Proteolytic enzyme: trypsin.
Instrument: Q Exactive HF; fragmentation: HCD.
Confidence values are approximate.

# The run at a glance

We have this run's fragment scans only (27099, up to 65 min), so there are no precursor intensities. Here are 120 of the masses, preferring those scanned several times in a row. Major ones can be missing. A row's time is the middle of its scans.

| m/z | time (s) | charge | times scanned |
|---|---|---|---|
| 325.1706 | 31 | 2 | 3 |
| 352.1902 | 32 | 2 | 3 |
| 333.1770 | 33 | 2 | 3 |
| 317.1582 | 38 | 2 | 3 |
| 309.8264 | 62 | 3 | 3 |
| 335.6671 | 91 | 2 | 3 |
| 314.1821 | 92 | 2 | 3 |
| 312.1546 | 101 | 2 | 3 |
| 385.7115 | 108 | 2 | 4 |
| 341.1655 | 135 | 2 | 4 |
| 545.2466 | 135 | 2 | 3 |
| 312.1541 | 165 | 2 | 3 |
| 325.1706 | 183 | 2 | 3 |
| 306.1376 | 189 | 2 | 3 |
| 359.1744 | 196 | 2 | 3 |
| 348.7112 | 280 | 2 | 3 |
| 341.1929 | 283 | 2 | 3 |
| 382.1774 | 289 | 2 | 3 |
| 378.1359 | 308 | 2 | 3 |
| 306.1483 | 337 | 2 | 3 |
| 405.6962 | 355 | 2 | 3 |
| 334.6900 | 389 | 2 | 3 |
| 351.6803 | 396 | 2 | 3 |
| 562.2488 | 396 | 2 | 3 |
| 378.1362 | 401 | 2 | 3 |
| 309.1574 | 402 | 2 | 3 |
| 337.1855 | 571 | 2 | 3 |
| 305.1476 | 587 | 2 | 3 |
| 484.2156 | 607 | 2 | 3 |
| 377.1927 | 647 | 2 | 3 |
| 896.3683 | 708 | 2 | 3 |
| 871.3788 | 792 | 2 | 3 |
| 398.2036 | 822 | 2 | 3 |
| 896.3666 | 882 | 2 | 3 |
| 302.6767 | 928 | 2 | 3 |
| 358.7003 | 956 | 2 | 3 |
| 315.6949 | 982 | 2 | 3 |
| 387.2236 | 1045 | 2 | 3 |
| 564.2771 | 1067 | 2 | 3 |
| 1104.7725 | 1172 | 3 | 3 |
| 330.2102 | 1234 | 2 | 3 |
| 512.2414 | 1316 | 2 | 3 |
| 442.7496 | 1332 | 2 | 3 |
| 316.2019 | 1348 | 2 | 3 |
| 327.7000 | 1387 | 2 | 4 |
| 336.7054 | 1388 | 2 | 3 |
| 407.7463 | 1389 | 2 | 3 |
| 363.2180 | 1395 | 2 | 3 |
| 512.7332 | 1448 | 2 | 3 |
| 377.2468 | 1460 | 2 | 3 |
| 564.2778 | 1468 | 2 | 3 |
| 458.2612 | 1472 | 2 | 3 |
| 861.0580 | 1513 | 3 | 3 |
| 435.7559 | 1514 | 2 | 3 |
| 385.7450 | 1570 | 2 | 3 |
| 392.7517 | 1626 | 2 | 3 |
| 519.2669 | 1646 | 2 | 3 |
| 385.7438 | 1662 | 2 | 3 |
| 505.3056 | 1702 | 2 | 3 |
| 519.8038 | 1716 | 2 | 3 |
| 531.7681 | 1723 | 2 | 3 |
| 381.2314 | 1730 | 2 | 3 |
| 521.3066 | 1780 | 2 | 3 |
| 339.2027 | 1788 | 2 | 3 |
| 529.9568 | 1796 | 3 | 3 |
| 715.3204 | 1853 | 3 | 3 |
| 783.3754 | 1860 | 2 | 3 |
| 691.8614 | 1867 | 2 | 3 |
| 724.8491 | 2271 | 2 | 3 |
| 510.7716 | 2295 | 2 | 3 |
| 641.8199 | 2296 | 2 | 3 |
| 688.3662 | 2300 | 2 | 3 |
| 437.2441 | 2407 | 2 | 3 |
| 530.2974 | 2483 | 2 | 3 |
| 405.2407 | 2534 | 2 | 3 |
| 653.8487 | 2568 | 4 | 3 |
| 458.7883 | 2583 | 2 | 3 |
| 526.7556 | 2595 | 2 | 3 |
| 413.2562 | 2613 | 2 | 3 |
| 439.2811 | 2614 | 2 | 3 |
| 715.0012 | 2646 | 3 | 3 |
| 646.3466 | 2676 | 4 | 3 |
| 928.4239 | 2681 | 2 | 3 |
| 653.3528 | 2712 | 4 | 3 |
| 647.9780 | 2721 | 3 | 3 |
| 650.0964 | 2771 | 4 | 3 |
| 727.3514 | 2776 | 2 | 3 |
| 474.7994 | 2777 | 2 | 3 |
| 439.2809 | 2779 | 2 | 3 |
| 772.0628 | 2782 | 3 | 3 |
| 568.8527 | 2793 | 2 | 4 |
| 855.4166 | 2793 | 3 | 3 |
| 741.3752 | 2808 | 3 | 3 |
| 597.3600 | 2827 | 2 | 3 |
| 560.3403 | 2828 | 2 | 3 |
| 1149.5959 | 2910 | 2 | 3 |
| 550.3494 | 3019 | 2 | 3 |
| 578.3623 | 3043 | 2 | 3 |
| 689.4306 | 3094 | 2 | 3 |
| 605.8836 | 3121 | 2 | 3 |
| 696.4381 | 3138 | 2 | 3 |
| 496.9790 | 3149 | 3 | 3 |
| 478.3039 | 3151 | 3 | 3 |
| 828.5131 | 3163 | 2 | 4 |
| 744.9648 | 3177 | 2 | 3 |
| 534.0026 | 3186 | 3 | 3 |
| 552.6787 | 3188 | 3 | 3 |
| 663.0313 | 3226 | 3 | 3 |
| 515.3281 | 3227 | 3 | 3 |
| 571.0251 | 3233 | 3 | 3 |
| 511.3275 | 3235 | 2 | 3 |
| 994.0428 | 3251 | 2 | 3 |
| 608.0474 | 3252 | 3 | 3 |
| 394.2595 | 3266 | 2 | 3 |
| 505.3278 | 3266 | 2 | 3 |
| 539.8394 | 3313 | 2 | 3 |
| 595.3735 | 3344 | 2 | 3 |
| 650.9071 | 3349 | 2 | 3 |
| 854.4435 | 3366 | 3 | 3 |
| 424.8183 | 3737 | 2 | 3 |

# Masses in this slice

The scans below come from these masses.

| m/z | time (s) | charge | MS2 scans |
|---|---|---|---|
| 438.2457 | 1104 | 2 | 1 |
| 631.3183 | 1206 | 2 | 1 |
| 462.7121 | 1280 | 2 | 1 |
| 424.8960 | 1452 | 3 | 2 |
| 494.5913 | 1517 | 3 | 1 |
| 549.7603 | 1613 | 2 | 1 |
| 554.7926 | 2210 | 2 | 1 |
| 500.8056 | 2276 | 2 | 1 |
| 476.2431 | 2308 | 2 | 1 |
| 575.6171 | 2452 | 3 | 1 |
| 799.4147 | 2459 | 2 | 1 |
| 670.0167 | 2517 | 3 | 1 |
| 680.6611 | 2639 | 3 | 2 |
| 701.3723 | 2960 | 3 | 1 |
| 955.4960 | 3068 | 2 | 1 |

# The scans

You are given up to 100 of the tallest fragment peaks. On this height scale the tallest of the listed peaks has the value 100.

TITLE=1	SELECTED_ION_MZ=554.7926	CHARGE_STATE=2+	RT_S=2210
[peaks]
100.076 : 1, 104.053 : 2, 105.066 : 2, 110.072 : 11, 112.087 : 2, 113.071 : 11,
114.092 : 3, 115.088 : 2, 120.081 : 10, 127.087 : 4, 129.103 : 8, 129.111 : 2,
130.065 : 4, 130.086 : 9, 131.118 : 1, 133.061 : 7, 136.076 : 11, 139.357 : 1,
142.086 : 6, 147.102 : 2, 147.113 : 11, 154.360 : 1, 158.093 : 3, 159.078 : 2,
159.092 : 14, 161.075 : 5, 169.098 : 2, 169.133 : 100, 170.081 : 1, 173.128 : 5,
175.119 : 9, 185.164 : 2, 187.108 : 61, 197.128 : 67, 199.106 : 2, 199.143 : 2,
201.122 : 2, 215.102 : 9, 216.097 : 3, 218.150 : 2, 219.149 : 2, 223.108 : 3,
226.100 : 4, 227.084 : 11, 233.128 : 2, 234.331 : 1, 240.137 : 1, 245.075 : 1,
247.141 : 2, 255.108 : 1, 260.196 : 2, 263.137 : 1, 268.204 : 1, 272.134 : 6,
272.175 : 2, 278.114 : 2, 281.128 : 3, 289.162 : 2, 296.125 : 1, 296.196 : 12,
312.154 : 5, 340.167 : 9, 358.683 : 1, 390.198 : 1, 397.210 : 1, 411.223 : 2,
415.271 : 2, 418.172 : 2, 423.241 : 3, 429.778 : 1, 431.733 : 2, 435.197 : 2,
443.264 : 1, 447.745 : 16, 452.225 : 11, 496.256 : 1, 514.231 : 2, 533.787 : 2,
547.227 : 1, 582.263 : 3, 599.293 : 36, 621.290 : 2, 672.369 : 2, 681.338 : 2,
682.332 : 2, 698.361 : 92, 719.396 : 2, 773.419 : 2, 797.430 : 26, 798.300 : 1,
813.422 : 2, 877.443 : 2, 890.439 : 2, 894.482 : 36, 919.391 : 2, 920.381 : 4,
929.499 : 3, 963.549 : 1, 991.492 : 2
Top candidate: DVPVVFYNR
Match confidence: 0.99
Annotated peaks: [(175.119, "y1"), (289.162, "y2"), (452.225, "y3"), (599.293, "y4"), (698.361, "y5"), (797.430, "y6"), (894.482, "y7"), (447.745, "y7++"), (215.102, "b2"), (312.154, "b3"), (411.223, "b4"), (158.093, "y1-NH3"), (272.134, "y2-NH3"), (435.197, "y3-NH3"), (582.263, "y4-NH3"), (681.338, "y5-NH3"), (187.108, "a2"), (169.133, "int VP-CO"), (197.128, "int VP"), (199.143, "int VV"), (278.114, "int YN"), (296.196, "int VPV"), (443.264, "int PVVF"), (112.087, "immonium R-NH3"), (120.081, "immonium F"), (136.076, "immonium Y")]

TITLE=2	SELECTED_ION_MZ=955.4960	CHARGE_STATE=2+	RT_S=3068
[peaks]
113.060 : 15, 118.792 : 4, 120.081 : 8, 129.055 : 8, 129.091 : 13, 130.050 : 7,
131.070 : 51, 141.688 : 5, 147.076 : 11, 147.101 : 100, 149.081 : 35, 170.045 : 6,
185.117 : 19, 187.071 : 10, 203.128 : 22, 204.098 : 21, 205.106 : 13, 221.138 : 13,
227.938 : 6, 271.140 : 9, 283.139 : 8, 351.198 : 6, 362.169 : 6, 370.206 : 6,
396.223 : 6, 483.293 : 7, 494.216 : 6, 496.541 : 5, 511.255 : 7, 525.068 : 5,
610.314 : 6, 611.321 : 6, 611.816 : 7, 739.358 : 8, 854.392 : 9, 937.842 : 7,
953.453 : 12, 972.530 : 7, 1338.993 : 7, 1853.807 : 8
Top candidate: VDPANIDEVIVGNVLSAGQ
Match confidence: 0.90
Annotated peaks: [(147.076, "y1"), (204.098, "y2"), (362.169, "y4"), (610.314, "b6"), (854.392, "b8"), (953.453, "b9"), (130.050, "y1-NH3"), (187.071, "y2-NH3")]

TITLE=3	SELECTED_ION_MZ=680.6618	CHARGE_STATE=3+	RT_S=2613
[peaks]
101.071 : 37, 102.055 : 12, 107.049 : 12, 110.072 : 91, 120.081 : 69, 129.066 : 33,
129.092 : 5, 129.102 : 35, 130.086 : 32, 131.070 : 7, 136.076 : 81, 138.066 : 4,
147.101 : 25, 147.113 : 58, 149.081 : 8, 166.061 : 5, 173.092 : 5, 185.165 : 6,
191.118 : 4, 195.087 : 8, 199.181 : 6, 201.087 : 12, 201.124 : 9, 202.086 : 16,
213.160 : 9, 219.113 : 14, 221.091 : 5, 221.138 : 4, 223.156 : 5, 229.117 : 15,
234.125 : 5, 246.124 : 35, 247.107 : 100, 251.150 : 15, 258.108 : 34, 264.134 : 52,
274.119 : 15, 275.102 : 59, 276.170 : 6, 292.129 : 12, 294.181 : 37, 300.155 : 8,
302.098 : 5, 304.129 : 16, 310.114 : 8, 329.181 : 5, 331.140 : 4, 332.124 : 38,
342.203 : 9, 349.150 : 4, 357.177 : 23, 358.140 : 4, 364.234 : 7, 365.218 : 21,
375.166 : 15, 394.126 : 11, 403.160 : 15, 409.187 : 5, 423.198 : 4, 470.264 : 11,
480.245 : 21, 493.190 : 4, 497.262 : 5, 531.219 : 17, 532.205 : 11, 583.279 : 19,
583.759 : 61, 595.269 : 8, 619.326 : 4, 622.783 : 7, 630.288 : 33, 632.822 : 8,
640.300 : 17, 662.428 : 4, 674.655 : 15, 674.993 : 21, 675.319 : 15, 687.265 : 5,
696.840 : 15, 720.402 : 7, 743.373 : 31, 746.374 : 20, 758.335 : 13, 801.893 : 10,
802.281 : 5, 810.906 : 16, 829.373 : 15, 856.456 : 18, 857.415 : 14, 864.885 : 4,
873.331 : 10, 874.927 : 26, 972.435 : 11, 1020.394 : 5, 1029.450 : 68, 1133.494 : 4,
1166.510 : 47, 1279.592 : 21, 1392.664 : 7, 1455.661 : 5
Top candidate: QYGAEVILHGDVYDDAFK
Match confidence: 0.99
Annotated peaks: [(147.113, "y1"), (294.181, "y2"), (365.218, "y3"), (480.245, "y4"), (595.269, "y5"), (758.335, "y6"), (972.435, "y8"), (1029.450, "y9"), (1166.510, "y10"), (583.759, "y10++"), (1279.592, "y11"), (640.300, "y11++"), (1392.664, "y12"), (696.840, "y12++"), (746.374, "y13++"), (810.906, "y14++"), (874.927, "y16++"), (292.129, "b2"), (349.150, "b3"), (129.102, "y1-H2O"), (130.086, "y1-NH3"), (276.170, "y2-H2O"), (801.893, "y14-H2O++"), (274.119, "b2-H2O"), (275.102, "b2-NH3"), (331.140, "b3-H2O"), (332.124, "b3-NH3"), (403.160, "b4-NH3"), (531.219, "b5-H2O"), (532.205, "b5-NH3"), (630.288, "b6-H2O"), (743.373, "b7-H2O"), (856.456, "b8-H2O"), (497.262, "b9-H2O++"), (583.279, "b11-H2O++"), (632.822, "b12-H2O++"), (829.373, "b15-H2O++"), (101.071, "a1"), (264.134, "a2"), (674.655, "parent-H2O+++"), (129.066, "int GA"), (173.092, "int AE-CO"), (185.165, "int VI-CO"), (191.118, "int AF-CO"), (195.087, "int HG"), (201.087, "int AE"), (201.124, "int EV-CO"), (213.160, "int VI"), (219.113, "int AF"), (221.091, "int YG"), (223.156, "int LH-CO"), (229.117, "int EV"), (251.150, "int LH"), (258.108, "int GAE"), (300.155, "int AEV"), (302.098, "int DDA"), (310.114, "int HGD"), (342.203, "int EVI"), (357.177, "int GAEV"), (364.234, "int ILH"), (394.126, "int YDD"), (423.198, "int LHGD"), (493.190, "int DVYD"), (102.055, "immonium E"), (110.072, "immonium H"), (120.081, "immonium F"), (136.076, "immonium Y"), (674.993, "parent-H2O+++ iso1")]

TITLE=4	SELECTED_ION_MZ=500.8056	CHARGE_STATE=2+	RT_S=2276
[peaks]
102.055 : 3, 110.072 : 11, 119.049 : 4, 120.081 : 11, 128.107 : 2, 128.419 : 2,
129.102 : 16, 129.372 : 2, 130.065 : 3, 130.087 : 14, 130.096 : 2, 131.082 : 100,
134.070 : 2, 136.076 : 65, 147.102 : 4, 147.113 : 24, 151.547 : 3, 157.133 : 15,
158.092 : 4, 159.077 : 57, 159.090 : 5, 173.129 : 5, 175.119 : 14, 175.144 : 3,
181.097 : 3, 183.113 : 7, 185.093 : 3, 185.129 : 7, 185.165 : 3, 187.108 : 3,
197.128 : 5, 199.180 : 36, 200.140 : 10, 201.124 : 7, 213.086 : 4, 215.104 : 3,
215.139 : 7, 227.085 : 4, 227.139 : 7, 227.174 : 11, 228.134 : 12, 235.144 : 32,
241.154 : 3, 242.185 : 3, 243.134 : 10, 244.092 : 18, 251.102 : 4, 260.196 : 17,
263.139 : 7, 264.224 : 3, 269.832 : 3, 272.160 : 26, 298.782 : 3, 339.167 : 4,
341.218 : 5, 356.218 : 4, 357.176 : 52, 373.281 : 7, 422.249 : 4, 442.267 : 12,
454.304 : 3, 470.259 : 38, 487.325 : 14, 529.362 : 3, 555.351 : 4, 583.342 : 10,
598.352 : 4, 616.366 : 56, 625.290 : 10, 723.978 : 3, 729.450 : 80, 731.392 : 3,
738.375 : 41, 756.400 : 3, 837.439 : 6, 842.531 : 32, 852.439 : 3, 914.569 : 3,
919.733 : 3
Top candidate: SAIIENIIK
Match confidence: 0.99
Annotated peaks: [(147.113, "y1"), (260.196, "y2"), (373.281, "y3"), (487.325, "y4"), (616.366, "y5"), (729.450, "y6"), (842.531, "y7"), (159.077, "b2"), (272.160, "b3"), (129.102, "y1-H2O"), (130.087, "y1-NH3"), (242.185, "y2-H2O"), (598.352, "y5-H2O"), (356.218, "y6-H2O++"), (131.082, "a2"), (157.133, "int AI-CO"), (185.129, "int AI"), (199.180, "int II-CO"), (200.140, "int NI-CO"), (215.139, "int IE-CO"), (227.174, "int II"), (228.134, "int NI"), (243.134, "int IE"), (244.092, "int EN"), (339.167, "int IEN-H2O"), (341.218, "int NII"), (357.176, "int IEN"), (470.259, "int IIEN"), (102.055, "immonium E")]

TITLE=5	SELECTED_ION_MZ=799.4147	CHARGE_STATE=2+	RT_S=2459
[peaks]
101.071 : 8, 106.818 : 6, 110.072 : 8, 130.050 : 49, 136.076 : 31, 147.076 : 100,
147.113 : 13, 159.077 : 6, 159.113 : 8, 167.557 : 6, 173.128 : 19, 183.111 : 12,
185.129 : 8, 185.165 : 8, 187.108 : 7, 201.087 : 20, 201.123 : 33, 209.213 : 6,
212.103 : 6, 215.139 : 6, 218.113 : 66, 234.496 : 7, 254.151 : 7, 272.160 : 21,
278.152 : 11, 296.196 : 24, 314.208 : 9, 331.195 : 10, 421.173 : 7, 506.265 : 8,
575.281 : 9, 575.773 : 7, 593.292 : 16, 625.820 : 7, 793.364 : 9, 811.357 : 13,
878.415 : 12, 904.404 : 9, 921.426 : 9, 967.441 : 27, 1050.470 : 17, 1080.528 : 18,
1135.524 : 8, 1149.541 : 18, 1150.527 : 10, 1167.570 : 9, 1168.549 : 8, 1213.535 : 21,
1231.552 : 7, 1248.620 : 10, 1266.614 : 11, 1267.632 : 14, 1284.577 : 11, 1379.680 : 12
Top candidate: not identified

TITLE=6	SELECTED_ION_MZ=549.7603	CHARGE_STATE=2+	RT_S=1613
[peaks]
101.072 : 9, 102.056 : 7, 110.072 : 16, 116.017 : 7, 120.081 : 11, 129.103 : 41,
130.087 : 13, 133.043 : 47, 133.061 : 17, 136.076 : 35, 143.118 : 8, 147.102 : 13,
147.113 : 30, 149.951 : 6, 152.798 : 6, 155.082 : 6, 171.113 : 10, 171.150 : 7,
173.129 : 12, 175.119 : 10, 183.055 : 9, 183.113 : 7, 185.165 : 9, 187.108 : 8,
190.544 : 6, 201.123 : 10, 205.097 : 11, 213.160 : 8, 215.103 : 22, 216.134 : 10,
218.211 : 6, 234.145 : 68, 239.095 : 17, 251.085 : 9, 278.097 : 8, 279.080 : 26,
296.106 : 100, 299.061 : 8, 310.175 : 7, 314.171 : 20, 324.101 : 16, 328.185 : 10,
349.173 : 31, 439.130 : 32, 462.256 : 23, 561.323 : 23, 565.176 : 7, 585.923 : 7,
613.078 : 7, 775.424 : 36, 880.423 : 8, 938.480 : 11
Top candidate: C(+57.02)YDVVLDSK
Match confidence: 0.99
Annotated peaks: [(147.113, "y1"), (234.145, "y2"), (349.173, "y3"), (462.256, "y4"), (561.323, "y5"), (775.424, "y7"), (938.480, "y8"), (324.101, "b2"), (439.130, "b3"), (129.103, "y1-H2O"), (130.087, "y1-NH3"), (216.134, "y2-H2O"), (133.043, "a1"), (296.106, "a2"), (185.165, "int VL-CO"), (187.108, "int DV-CO"), (213.160, "int VL"), (215.103, "int DV"), (314.171, "int DVV"), (328.185, "int VLD"), (136.076, "immonium Y")]

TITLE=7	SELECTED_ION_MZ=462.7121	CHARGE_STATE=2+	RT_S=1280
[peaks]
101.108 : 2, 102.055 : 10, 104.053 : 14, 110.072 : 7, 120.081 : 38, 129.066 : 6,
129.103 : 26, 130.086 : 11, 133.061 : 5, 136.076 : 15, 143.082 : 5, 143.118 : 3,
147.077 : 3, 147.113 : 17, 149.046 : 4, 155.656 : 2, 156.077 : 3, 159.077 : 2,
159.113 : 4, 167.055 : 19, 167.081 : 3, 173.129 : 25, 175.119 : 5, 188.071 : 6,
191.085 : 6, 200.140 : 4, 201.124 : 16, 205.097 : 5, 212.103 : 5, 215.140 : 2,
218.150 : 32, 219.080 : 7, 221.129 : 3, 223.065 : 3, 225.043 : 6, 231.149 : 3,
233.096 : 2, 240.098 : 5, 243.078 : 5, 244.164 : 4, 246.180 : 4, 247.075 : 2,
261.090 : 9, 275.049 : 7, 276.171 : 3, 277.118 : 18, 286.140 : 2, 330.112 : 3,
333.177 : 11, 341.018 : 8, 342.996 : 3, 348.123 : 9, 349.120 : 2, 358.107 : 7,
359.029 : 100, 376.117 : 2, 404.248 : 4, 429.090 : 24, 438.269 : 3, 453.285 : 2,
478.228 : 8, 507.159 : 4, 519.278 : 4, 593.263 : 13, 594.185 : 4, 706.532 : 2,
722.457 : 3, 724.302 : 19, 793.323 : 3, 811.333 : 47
Top candidate: ISMEMDAK
Match confidence: 0.99
Annotated peaks: [(147.113, "y1"), (218.150, "y2"), (333.177, "y3"), (593.263, "y5"), (724.302, "y6"), (811.333, "y7"), (201.124, "b2"), (129.103, "y1-H2O"), (130.086, "y1-NH3"), (200.140, "y2-H2O"), (793.323, "y7-H2O"), (173.129, "a2"), (330.112, "int SME-H2O"), (348.123, "int SME"), (358.107, "int EMD-H2O"), (376.117, "int EMD"), (507.159, "int MEMD"), (101.108, "immonium K"), (102.055, "immonium E"), (104.053, "immonium M")]

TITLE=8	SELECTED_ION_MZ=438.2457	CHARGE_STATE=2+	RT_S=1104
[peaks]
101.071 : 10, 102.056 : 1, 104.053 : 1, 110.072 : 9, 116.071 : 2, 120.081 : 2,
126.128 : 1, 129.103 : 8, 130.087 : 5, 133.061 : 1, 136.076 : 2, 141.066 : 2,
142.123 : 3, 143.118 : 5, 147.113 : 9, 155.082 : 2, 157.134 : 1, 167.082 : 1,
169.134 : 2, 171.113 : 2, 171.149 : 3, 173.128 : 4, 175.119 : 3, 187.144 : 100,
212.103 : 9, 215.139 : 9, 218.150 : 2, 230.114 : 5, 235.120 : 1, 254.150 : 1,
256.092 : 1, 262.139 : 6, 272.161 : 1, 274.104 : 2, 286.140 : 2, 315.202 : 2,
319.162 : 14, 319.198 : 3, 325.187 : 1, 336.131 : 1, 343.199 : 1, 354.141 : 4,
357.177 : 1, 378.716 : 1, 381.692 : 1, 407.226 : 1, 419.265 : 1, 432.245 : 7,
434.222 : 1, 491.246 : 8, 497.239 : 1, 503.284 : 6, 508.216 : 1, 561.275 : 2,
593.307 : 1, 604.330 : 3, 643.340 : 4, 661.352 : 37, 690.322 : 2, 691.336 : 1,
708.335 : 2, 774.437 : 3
Top candidate: TLGTALGDK
Match confidence: 0.99
Annotated peaks: [(147.113, "y1"), (262.139, "y2"), (319.162, "y3"), (432.245, "y4"), (503.284, "y5"), (604.330, "y6"), (661.352, "y7"), (774.437, "y8"), (215.139, "b2"), (272.161, "b3"), (129.103, "y1-H2O"), (130.087, "y1-NH3"), (643.340, "y7-H2O"), (378.716, "y8-H2O++"), (254.150, "b3-H2O"), (187.144, "a2"), (143.118, "int LG-CO"), (171.113, "int LG"), (212.103, "int GTA-H2O"), (230.114, "int GTA"), (286.140, "int LGD"), (343.199, "int LGTA"), (357.177, "int ALGD")]

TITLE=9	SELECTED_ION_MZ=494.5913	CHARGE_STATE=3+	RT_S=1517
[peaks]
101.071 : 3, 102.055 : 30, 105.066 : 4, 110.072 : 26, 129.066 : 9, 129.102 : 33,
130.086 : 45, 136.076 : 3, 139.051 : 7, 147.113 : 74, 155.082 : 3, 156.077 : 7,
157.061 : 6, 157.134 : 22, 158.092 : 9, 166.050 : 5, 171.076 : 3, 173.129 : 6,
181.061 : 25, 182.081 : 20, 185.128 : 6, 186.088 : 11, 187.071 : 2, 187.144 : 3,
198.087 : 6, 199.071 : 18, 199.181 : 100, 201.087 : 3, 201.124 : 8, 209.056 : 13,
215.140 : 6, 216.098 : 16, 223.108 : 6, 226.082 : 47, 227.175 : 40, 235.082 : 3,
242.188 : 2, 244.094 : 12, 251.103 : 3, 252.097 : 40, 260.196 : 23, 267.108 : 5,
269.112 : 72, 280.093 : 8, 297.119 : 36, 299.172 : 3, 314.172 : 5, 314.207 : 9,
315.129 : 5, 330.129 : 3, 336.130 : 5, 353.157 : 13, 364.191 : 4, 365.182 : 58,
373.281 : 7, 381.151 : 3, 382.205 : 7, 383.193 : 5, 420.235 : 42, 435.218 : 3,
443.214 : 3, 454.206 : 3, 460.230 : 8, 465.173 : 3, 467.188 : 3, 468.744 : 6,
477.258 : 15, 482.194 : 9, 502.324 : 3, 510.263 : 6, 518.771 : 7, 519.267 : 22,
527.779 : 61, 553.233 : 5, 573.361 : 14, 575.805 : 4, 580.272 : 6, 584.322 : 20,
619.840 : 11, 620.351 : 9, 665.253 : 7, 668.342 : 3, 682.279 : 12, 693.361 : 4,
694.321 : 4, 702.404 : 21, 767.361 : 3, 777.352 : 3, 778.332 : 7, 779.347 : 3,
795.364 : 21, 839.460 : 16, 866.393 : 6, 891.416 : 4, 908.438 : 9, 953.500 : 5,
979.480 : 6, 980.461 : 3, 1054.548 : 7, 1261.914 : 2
Top candidate: ENAITNHEAELIK
Match confidence: 0.99
Annotated peaks: [(147.113, "y1"), (260.196, "y2"), (373.281, "y3"), (187.144, "y3++"), (502.324, "y4"), (573.361, "y5"), (702.404, "y6"), (839.460, "y7"), (420.235, "y7++"), (953.500, "y8"), (477.258, "y8++"), (1054.548, "y9"), (527.779, "y9++"), (584.322, "y10++"), (619.840, "y11++"), (244.094, "b2"), (315.129, "b3"), (129.102, "y1-H2O"), (130.086, "y1-NH3"), (242.188, "y2-H2O"), (468.744, "y8-NH3++"), (518.771, "y9-H2O++"), (519.267, "y9-NH3++"), (575.805, "y10-NH3++"), (226.082, "b2-H2O"), (297.119, "b3-H2O"), (102.055, "a1"), (216.098, "a2"), (157.134, "int AI-CO"), (158.092, "int NA-CO"), (185.128, "int AI"), (186.088, "int NA"), (199.181, "int LI-CO"), (201.087, "int EA"), (215.140, "int IT"), (227.175, "int LI"), (267.108, "int HE"), (299.172, "int NAI"), (314.172, "int AEL"), (330.129, "int EAE"), (353.157, "int TNH"), (381.151, "int NHE"), (443.214, "int EAEL"), (467.188, "int HEAE"), (110.072, "immonium H")]

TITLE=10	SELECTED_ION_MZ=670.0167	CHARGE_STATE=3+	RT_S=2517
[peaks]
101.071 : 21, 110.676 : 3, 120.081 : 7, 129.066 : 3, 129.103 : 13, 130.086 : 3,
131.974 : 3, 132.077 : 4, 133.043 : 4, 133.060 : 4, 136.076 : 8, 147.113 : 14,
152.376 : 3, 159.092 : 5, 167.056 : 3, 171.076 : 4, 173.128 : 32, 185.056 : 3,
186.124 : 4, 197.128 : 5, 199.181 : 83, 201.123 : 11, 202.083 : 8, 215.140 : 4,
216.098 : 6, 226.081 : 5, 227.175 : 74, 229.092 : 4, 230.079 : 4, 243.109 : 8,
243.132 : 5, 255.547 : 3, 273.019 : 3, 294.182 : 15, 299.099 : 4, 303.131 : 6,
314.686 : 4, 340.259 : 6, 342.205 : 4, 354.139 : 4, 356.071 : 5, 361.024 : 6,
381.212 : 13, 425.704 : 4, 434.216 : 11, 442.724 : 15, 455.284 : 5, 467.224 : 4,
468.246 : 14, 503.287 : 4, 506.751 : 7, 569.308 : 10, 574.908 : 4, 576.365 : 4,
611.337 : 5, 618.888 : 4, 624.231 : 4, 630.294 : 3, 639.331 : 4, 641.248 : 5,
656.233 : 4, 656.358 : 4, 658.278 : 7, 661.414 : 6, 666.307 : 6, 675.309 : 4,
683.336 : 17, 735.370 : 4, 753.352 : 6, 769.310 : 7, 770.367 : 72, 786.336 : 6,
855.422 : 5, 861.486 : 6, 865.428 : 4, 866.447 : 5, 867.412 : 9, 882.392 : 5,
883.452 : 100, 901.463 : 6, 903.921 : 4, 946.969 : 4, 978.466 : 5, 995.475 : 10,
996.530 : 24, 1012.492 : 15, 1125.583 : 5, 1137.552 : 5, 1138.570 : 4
Top candidate: ILLDNSNNQILSNTSSFK
Match confidence: 0.99
Annotated peaks: [(147.113, "y1"), (294.182, "y2"), (381.212, "y3"), (468.246, "y4"), (683.336, "y6"), (770.367, "y7"), (883.452, "y8"), (996.530, "y9"), (227.175, "b2"), (340.259, "b3"), (455.284, "b4"), (656.358, "b6"), (1012.492, "b9"), (1125.583, "b10"), (129.103, "y1-H2O"), (130.086, "y1-NH3"), (666.307, "y6-NH3"), (753.352, "y7-NH3"), (865.428, "y8-H2O"), (639.331, "b6-NH3"), (866.447, "b8-H2O"), (867.412, "b8-NH3"), (995.475, "b9-NH3"), (199.181, "a2"), (173.128, "int LS-CO"), (201.123, "int LS"), (202.083, "int NS"), (216.098, "int NT"), (229.092, "int NN"), (230.079, "int DN"), (243.109, "int NQ"), (303.131, "int SNT"), (101.071, "immonium Q"), (120.081, "immonium F")]

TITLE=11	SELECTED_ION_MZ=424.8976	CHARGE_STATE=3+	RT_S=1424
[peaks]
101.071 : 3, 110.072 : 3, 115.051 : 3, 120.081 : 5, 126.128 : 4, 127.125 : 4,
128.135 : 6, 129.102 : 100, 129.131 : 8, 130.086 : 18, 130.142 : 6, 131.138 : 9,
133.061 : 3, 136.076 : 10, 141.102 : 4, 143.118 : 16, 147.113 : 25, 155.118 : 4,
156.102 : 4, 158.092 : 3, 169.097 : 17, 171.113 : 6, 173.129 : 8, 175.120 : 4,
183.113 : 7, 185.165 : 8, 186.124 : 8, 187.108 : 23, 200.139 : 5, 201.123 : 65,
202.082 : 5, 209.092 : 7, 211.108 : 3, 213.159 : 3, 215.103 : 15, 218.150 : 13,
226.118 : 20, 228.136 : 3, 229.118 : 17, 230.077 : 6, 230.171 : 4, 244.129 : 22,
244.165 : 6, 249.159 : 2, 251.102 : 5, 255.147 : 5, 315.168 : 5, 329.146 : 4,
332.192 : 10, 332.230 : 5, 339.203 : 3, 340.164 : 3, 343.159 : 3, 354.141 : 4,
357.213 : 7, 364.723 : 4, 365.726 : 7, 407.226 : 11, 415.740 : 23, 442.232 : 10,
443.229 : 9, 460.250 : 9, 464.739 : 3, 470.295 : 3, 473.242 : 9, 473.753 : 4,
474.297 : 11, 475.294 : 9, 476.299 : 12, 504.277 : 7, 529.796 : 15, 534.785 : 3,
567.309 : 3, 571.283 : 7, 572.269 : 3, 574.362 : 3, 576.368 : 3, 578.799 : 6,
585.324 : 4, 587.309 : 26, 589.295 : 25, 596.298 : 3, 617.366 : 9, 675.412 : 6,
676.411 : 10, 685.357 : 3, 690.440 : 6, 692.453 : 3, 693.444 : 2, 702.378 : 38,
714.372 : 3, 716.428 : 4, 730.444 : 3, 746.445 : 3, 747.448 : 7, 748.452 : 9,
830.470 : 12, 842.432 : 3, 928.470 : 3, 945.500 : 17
Top candidate: VDLDKIEQNAK
Match confidence: 0.99
Annotated peaks: [(147.113, "y1"), (218.150, "y2"), (332.192, "y3"), (460.250, "y4"), (589.295, "y5"), (702.378, "y6"), (830.470, "y7"), (415.740, "y7++"), (945.500, "y8"), (529.796, "y9++"), (587.309, "y10++"), (215.103, "b2"), (129.102, "y1-H2O"), (130.086, "y1-NH3"), (200.139, "y2-H2O"), (201.123, "y2-NH3"), (315.168, "y3-NH3"), (443.229, "y4-NH3"), (571.283, "y5-H2O"), (572.269, "y5-NH3"), (685.357, "y6-NH3"), (928.470, "y8-NH3"), (464.739, "y8-NH3++"), (578.799, "y10-NH3++"), (187.108, "a2"), (229.118, "int DL"), (244.129, "int DK"), (357.213, "int LDK"), (470.295, "int LDKI"), (101.071, "immonium Q")]

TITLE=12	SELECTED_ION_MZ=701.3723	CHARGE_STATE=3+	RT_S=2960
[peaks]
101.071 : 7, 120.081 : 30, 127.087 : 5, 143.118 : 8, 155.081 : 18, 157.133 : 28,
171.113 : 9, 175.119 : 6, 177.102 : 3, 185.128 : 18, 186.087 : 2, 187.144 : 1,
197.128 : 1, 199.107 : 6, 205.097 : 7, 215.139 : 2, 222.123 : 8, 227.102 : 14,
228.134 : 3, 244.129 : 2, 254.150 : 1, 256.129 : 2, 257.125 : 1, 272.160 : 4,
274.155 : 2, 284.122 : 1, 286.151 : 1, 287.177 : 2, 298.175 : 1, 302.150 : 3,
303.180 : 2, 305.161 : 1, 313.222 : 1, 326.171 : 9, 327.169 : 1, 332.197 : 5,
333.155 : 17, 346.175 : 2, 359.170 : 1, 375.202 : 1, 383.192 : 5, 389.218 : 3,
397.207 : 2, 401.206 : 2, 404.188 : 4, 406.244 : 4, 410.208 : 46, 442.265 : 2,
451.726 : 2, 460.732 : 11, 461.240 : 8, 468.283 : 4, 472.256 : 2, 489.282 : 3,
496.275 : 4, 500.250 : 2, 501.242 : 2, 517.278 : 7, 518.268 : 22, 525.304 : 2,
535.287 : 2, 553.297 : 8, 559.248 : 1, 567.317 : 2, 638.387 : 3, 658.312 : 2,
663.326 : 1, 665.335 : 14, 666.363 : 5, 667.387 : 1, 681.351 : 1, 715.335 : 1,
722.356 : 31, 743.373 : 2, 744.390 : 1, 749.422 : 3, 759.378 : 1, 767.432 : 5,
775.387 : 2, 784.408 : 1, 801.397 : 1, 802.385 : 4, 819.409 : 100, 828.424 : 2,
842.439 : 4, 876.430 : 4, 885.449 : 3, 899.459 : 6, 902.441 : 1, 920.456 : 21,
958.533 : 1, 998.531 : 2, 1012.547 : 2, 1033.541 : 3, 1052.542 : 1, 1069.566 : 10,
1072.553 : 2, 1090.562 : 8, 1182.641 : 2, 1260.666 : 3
Top candidate: AIFGQPEVGLGITPGFGGTQR
Match confidence: 0.99
Annotated peaks: [(175.119, "y1"), (303.180, "y2"), (518.268, "y5"), (665.335, "y6"), (722.356, "y7"), (819.409, "y8"), (410.208, "y8++"), (920.456, "y9"), (460.732, "y9++"), (1033.541, "y10"), (1090.562, "y11"), (1260.666, "y13"), (185.128, "b2"), (332.197, "b3"), (389.218, "b4"), (517.278, "b5"), (743.373, "b7"), (842.439, "b8"), (899.459, "b9"), (1012.547, "b10"), (1069.566, "b11"), (1182.641, "b12"), (286.151, "y2-NH3"), (222.123, "y4-H2O++"), (501.242, "y5-NH3"), (801.397, "y8-H2O"), (802.385, "y8-NH3"), (401.206, "y8-H2O++"), (902.441, "y9-H2O"), (451.726, "y9-H2O++"), (1072.553, "y11-H2O"), (784.408, "y16-H2O++"), (500.250, "b5-NH3"), (1052.542, "b11-NH3"), (157.133, "a2"), (489.282, "a5"), (127.087, "int PG-CO"), (143.118, "int GL-CO"), (155.081, "int PG"), (171.113, "int GL"), (177.102, "int FG-CO"), (186.087, "int GQ"), (187.144, "int IT-CO"), (197.128, "int IT-H2O"), (199.107, "int TP"), (205.097, "int FG"), (215.139, "int IT"), (227.102, "int PE"), (228.134, "int GLG"), (254.150, "int GIT-H2O"), (256.129, "int TPG"), (272.160, "int GIT"), (302.150, "int PGF"), (326.171, "int PEV"), (333.155, "int FGQ"), (359.170, "int PGFG"), (383.192, "int PEVG"), (496.275, "int PEVGL"), (553.297, "int PEVGLG"), (101.071, "immonium Q"), (120.081, "immonium F")]

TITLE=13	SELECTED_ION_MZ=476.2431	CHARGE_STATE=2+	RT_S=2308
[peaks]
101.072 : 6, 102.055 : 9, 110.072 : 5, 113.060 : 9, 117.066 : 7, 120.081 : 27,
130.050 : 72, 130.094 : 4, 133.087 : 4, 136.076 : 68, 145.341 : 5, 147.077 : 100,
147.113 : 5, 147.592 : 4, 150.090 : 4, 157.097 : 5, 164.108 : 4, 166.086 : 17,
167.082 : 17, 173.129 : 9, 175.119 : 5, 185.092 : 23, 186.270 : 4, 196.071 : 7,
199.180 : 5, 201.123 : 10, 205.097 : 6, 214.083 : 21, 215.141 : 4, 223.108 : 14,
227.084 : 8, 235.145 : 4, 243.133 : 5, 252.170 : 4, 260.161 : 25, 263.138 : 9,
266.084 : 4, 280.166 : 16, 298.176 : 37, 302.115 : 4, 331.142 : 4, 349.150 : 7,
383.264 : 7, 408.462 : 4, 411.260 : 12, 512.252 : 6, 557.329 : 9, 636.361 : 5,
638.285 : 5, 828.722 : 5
Top candidate: unknown

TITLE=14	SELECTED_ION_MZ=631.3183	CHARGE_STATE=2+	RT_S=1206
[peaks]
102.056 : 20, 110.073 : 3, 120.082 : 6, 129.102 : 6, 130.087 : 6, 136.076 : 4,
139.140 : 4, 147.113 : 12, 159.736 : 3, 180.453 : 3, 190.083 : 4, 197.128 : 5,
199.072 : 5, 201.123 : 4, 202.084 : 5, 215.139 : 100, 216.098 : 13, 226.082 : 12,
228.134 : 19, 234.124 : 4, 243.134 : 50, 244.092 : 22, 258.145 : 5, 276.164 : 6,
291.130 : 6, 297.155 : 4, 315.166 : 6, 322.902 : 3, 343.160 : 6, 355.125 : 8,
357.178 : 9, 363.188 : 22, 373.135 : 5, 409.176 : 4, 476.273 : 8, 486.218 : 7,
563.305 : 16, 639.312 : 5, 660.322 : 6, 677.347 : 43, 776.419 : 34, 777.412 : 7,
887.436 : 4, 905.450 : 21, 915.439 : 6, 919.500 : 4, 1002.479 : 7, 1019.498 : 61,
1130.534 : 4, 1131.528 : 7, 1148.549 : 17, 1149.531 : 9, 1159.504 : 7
Top candidate: LENEVNSLSEK
Match confidence: 0.99
Annotated peaks: [(147.113, "y1"), (363.188, "y3"), (476.273, "y4"), (563.305, "y5"), (677.347, "y6"), (776.419, "y7"), (905.450, "y8"), (1019.498, "y9"), (1148.549, "y10"), (243.134, "b2"), (357.178, "b3"), (486.218, "b4"), (129.102, "y1-H2O"), (130.087, "y1-NH3"), (258.145, "y2-H2O"), (660.322, "y6-NH3"), (887.436, "y8-H2O"), (1002.479, "y9-NH3"), (1130.534, "y10-H2O"), (1131.528, "y10-NH3"), (215.139, "a2"), (201.123, "int SL"), (202.084, "int NS"), (216.098, "int EN-CO"), (226.082, "int EN-H2O"), (244.092, "int EN"), (297.155, "int NSL-H2O"), (315.166, "int NSL"), (343.160, "int NEV"), (355.125, "int ENE-H2O"), (373.135, "int ENE"), (102.056, "immonium E")]

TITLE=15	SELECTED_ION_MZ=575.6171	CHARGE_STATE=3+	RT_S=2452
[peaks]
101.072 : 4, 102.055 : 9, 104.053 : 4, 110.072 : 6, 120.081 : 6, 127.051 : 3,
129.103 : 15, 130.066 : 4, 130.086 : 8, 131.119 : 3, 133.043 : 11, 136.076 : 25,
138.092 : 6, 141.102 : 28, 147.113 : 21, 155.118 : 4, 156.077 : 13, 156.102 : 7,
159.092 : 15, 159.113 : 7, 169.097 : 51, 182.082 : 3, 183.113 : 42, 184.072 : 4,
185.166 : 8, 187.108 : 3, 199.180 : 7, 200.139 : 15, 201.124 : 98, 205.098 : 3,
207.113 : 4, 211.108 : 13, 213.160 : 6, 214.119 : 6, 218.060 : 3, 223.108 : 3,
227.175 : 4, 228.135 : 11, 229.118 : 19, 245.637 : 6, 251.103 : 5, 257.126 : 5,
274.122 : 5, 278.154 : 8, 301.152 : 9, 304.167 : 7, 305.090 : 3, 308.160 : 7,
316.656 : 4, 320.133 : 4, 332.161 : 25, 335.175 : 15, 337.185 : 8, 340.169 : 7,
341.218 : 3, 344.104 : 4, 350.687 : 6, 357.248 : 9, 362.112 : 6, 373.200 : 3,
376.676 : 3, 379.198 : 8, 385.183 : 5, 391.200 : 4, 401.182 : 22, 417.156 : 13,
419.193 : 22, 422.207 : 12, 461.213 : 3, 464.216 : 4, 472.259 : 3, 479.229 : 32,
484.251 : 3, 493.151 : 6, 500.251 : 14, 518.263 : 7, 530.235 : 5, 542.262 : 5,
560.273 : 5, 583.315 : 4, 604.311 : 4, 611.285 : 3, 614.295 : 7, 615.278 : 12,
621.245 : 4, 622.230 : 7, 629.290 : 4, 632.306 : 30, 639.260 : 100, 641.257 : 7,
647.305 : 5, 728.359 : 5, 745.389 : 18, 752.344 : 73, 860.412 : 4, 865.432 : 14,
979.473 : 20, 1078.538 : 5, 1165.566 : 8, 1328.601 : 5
Top candidate: EVPAYSVNIIC(+57.02)GSGMK
Match confidence: 0.99
Annotated peaks: [(147.113, "y1"), (278.154, "y2"), (335.175, "y3"), (422.207, "y4"), (479.229, "y5"), (639.260, "y6"), (320.133, "y6++"), (752.344, "y7"), (376.676, "y7++"), (865.432, "y8"), (979.473, "y9"), (1078.538, "y10"), (1165.566, "y11"), (229.118, "b2"), (560.273, "b5"), (647.305, "b6"), (860.412, "b8"), (129.103, "y1-H2O"), (130.086, "y1-NH3"), (621.245, "y6-H2O"), (622.230, "y6-NH3"), (211.108, "b2-H2O"), (308.160, "b3-H2O"), (379.198, "b4-H2O"), (542.262, "b5-H2O"), (629.290, "b6-H2O"), (728.359, "b7-H2O"), (102.055, "a1"), (201.124, "a2"), (141.102, "int PA-CO"), (159.113, "int SV-CO"), (169.097, "int PA"), (187.108, "int SV"), (199.180, "int II-CO"), (200.139, "int NI-CO"), (214.119, "int VN"), (218.060, "int C(+57.02)G"), (223.108, "int YS-CO"), (227.175, "int II"), (228.135, "int NI"), (251.103, "int YS"), (274.122, "int IC(+57.02)"), (301.152, "int SVN"), (305.090, "int C(+57.02)GS"), (332.161, "int PAY"), (341.218, "int NII"), (362.112, "int C(+57.02)GSG"), (419.193, "int PAYS"), (464.216, "int YSVN"), (518.263, "int PAYSV"), (632.306, "int PAYSVN"), (104.053, "immonium M"), (133.043, "immonium C(cam)"), (136.076, "immonium Y")]

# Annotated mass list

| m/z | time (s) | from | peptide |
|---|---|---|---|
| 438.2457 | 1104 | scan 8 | TLGTALGDK |
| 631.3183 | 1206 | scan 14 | LENEVNSLSEK |
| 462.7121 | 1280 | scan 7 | ISMEMDAK |
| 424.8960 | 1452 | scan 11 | VDLDKIEQNAK |
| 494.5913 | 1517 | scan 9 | ENAITNHEAELIK |
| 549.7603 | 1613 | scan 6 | C(+57.02)YDVVLDSK |
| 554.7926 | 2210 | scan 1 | DVPVVFYNR |
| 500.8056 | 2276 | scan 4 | SAIIENIIK |
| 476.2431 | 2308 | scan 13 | unknown |
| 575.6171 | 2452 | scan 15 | EVPAYSVNIIC(+57.02)GSGMK |
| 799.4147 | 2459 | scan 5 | unknown |
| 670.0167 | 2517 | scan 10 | ILLDNSNNQILSNTSSFK |
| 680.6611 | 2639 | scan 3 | QYGAEVILHGDVYDDAFK |
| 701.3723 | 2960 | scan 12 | AIFGQPEVGLGITPGFGGTQR |
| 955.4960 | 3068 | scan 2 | VDPANIDEVIVGNVLSAGQ |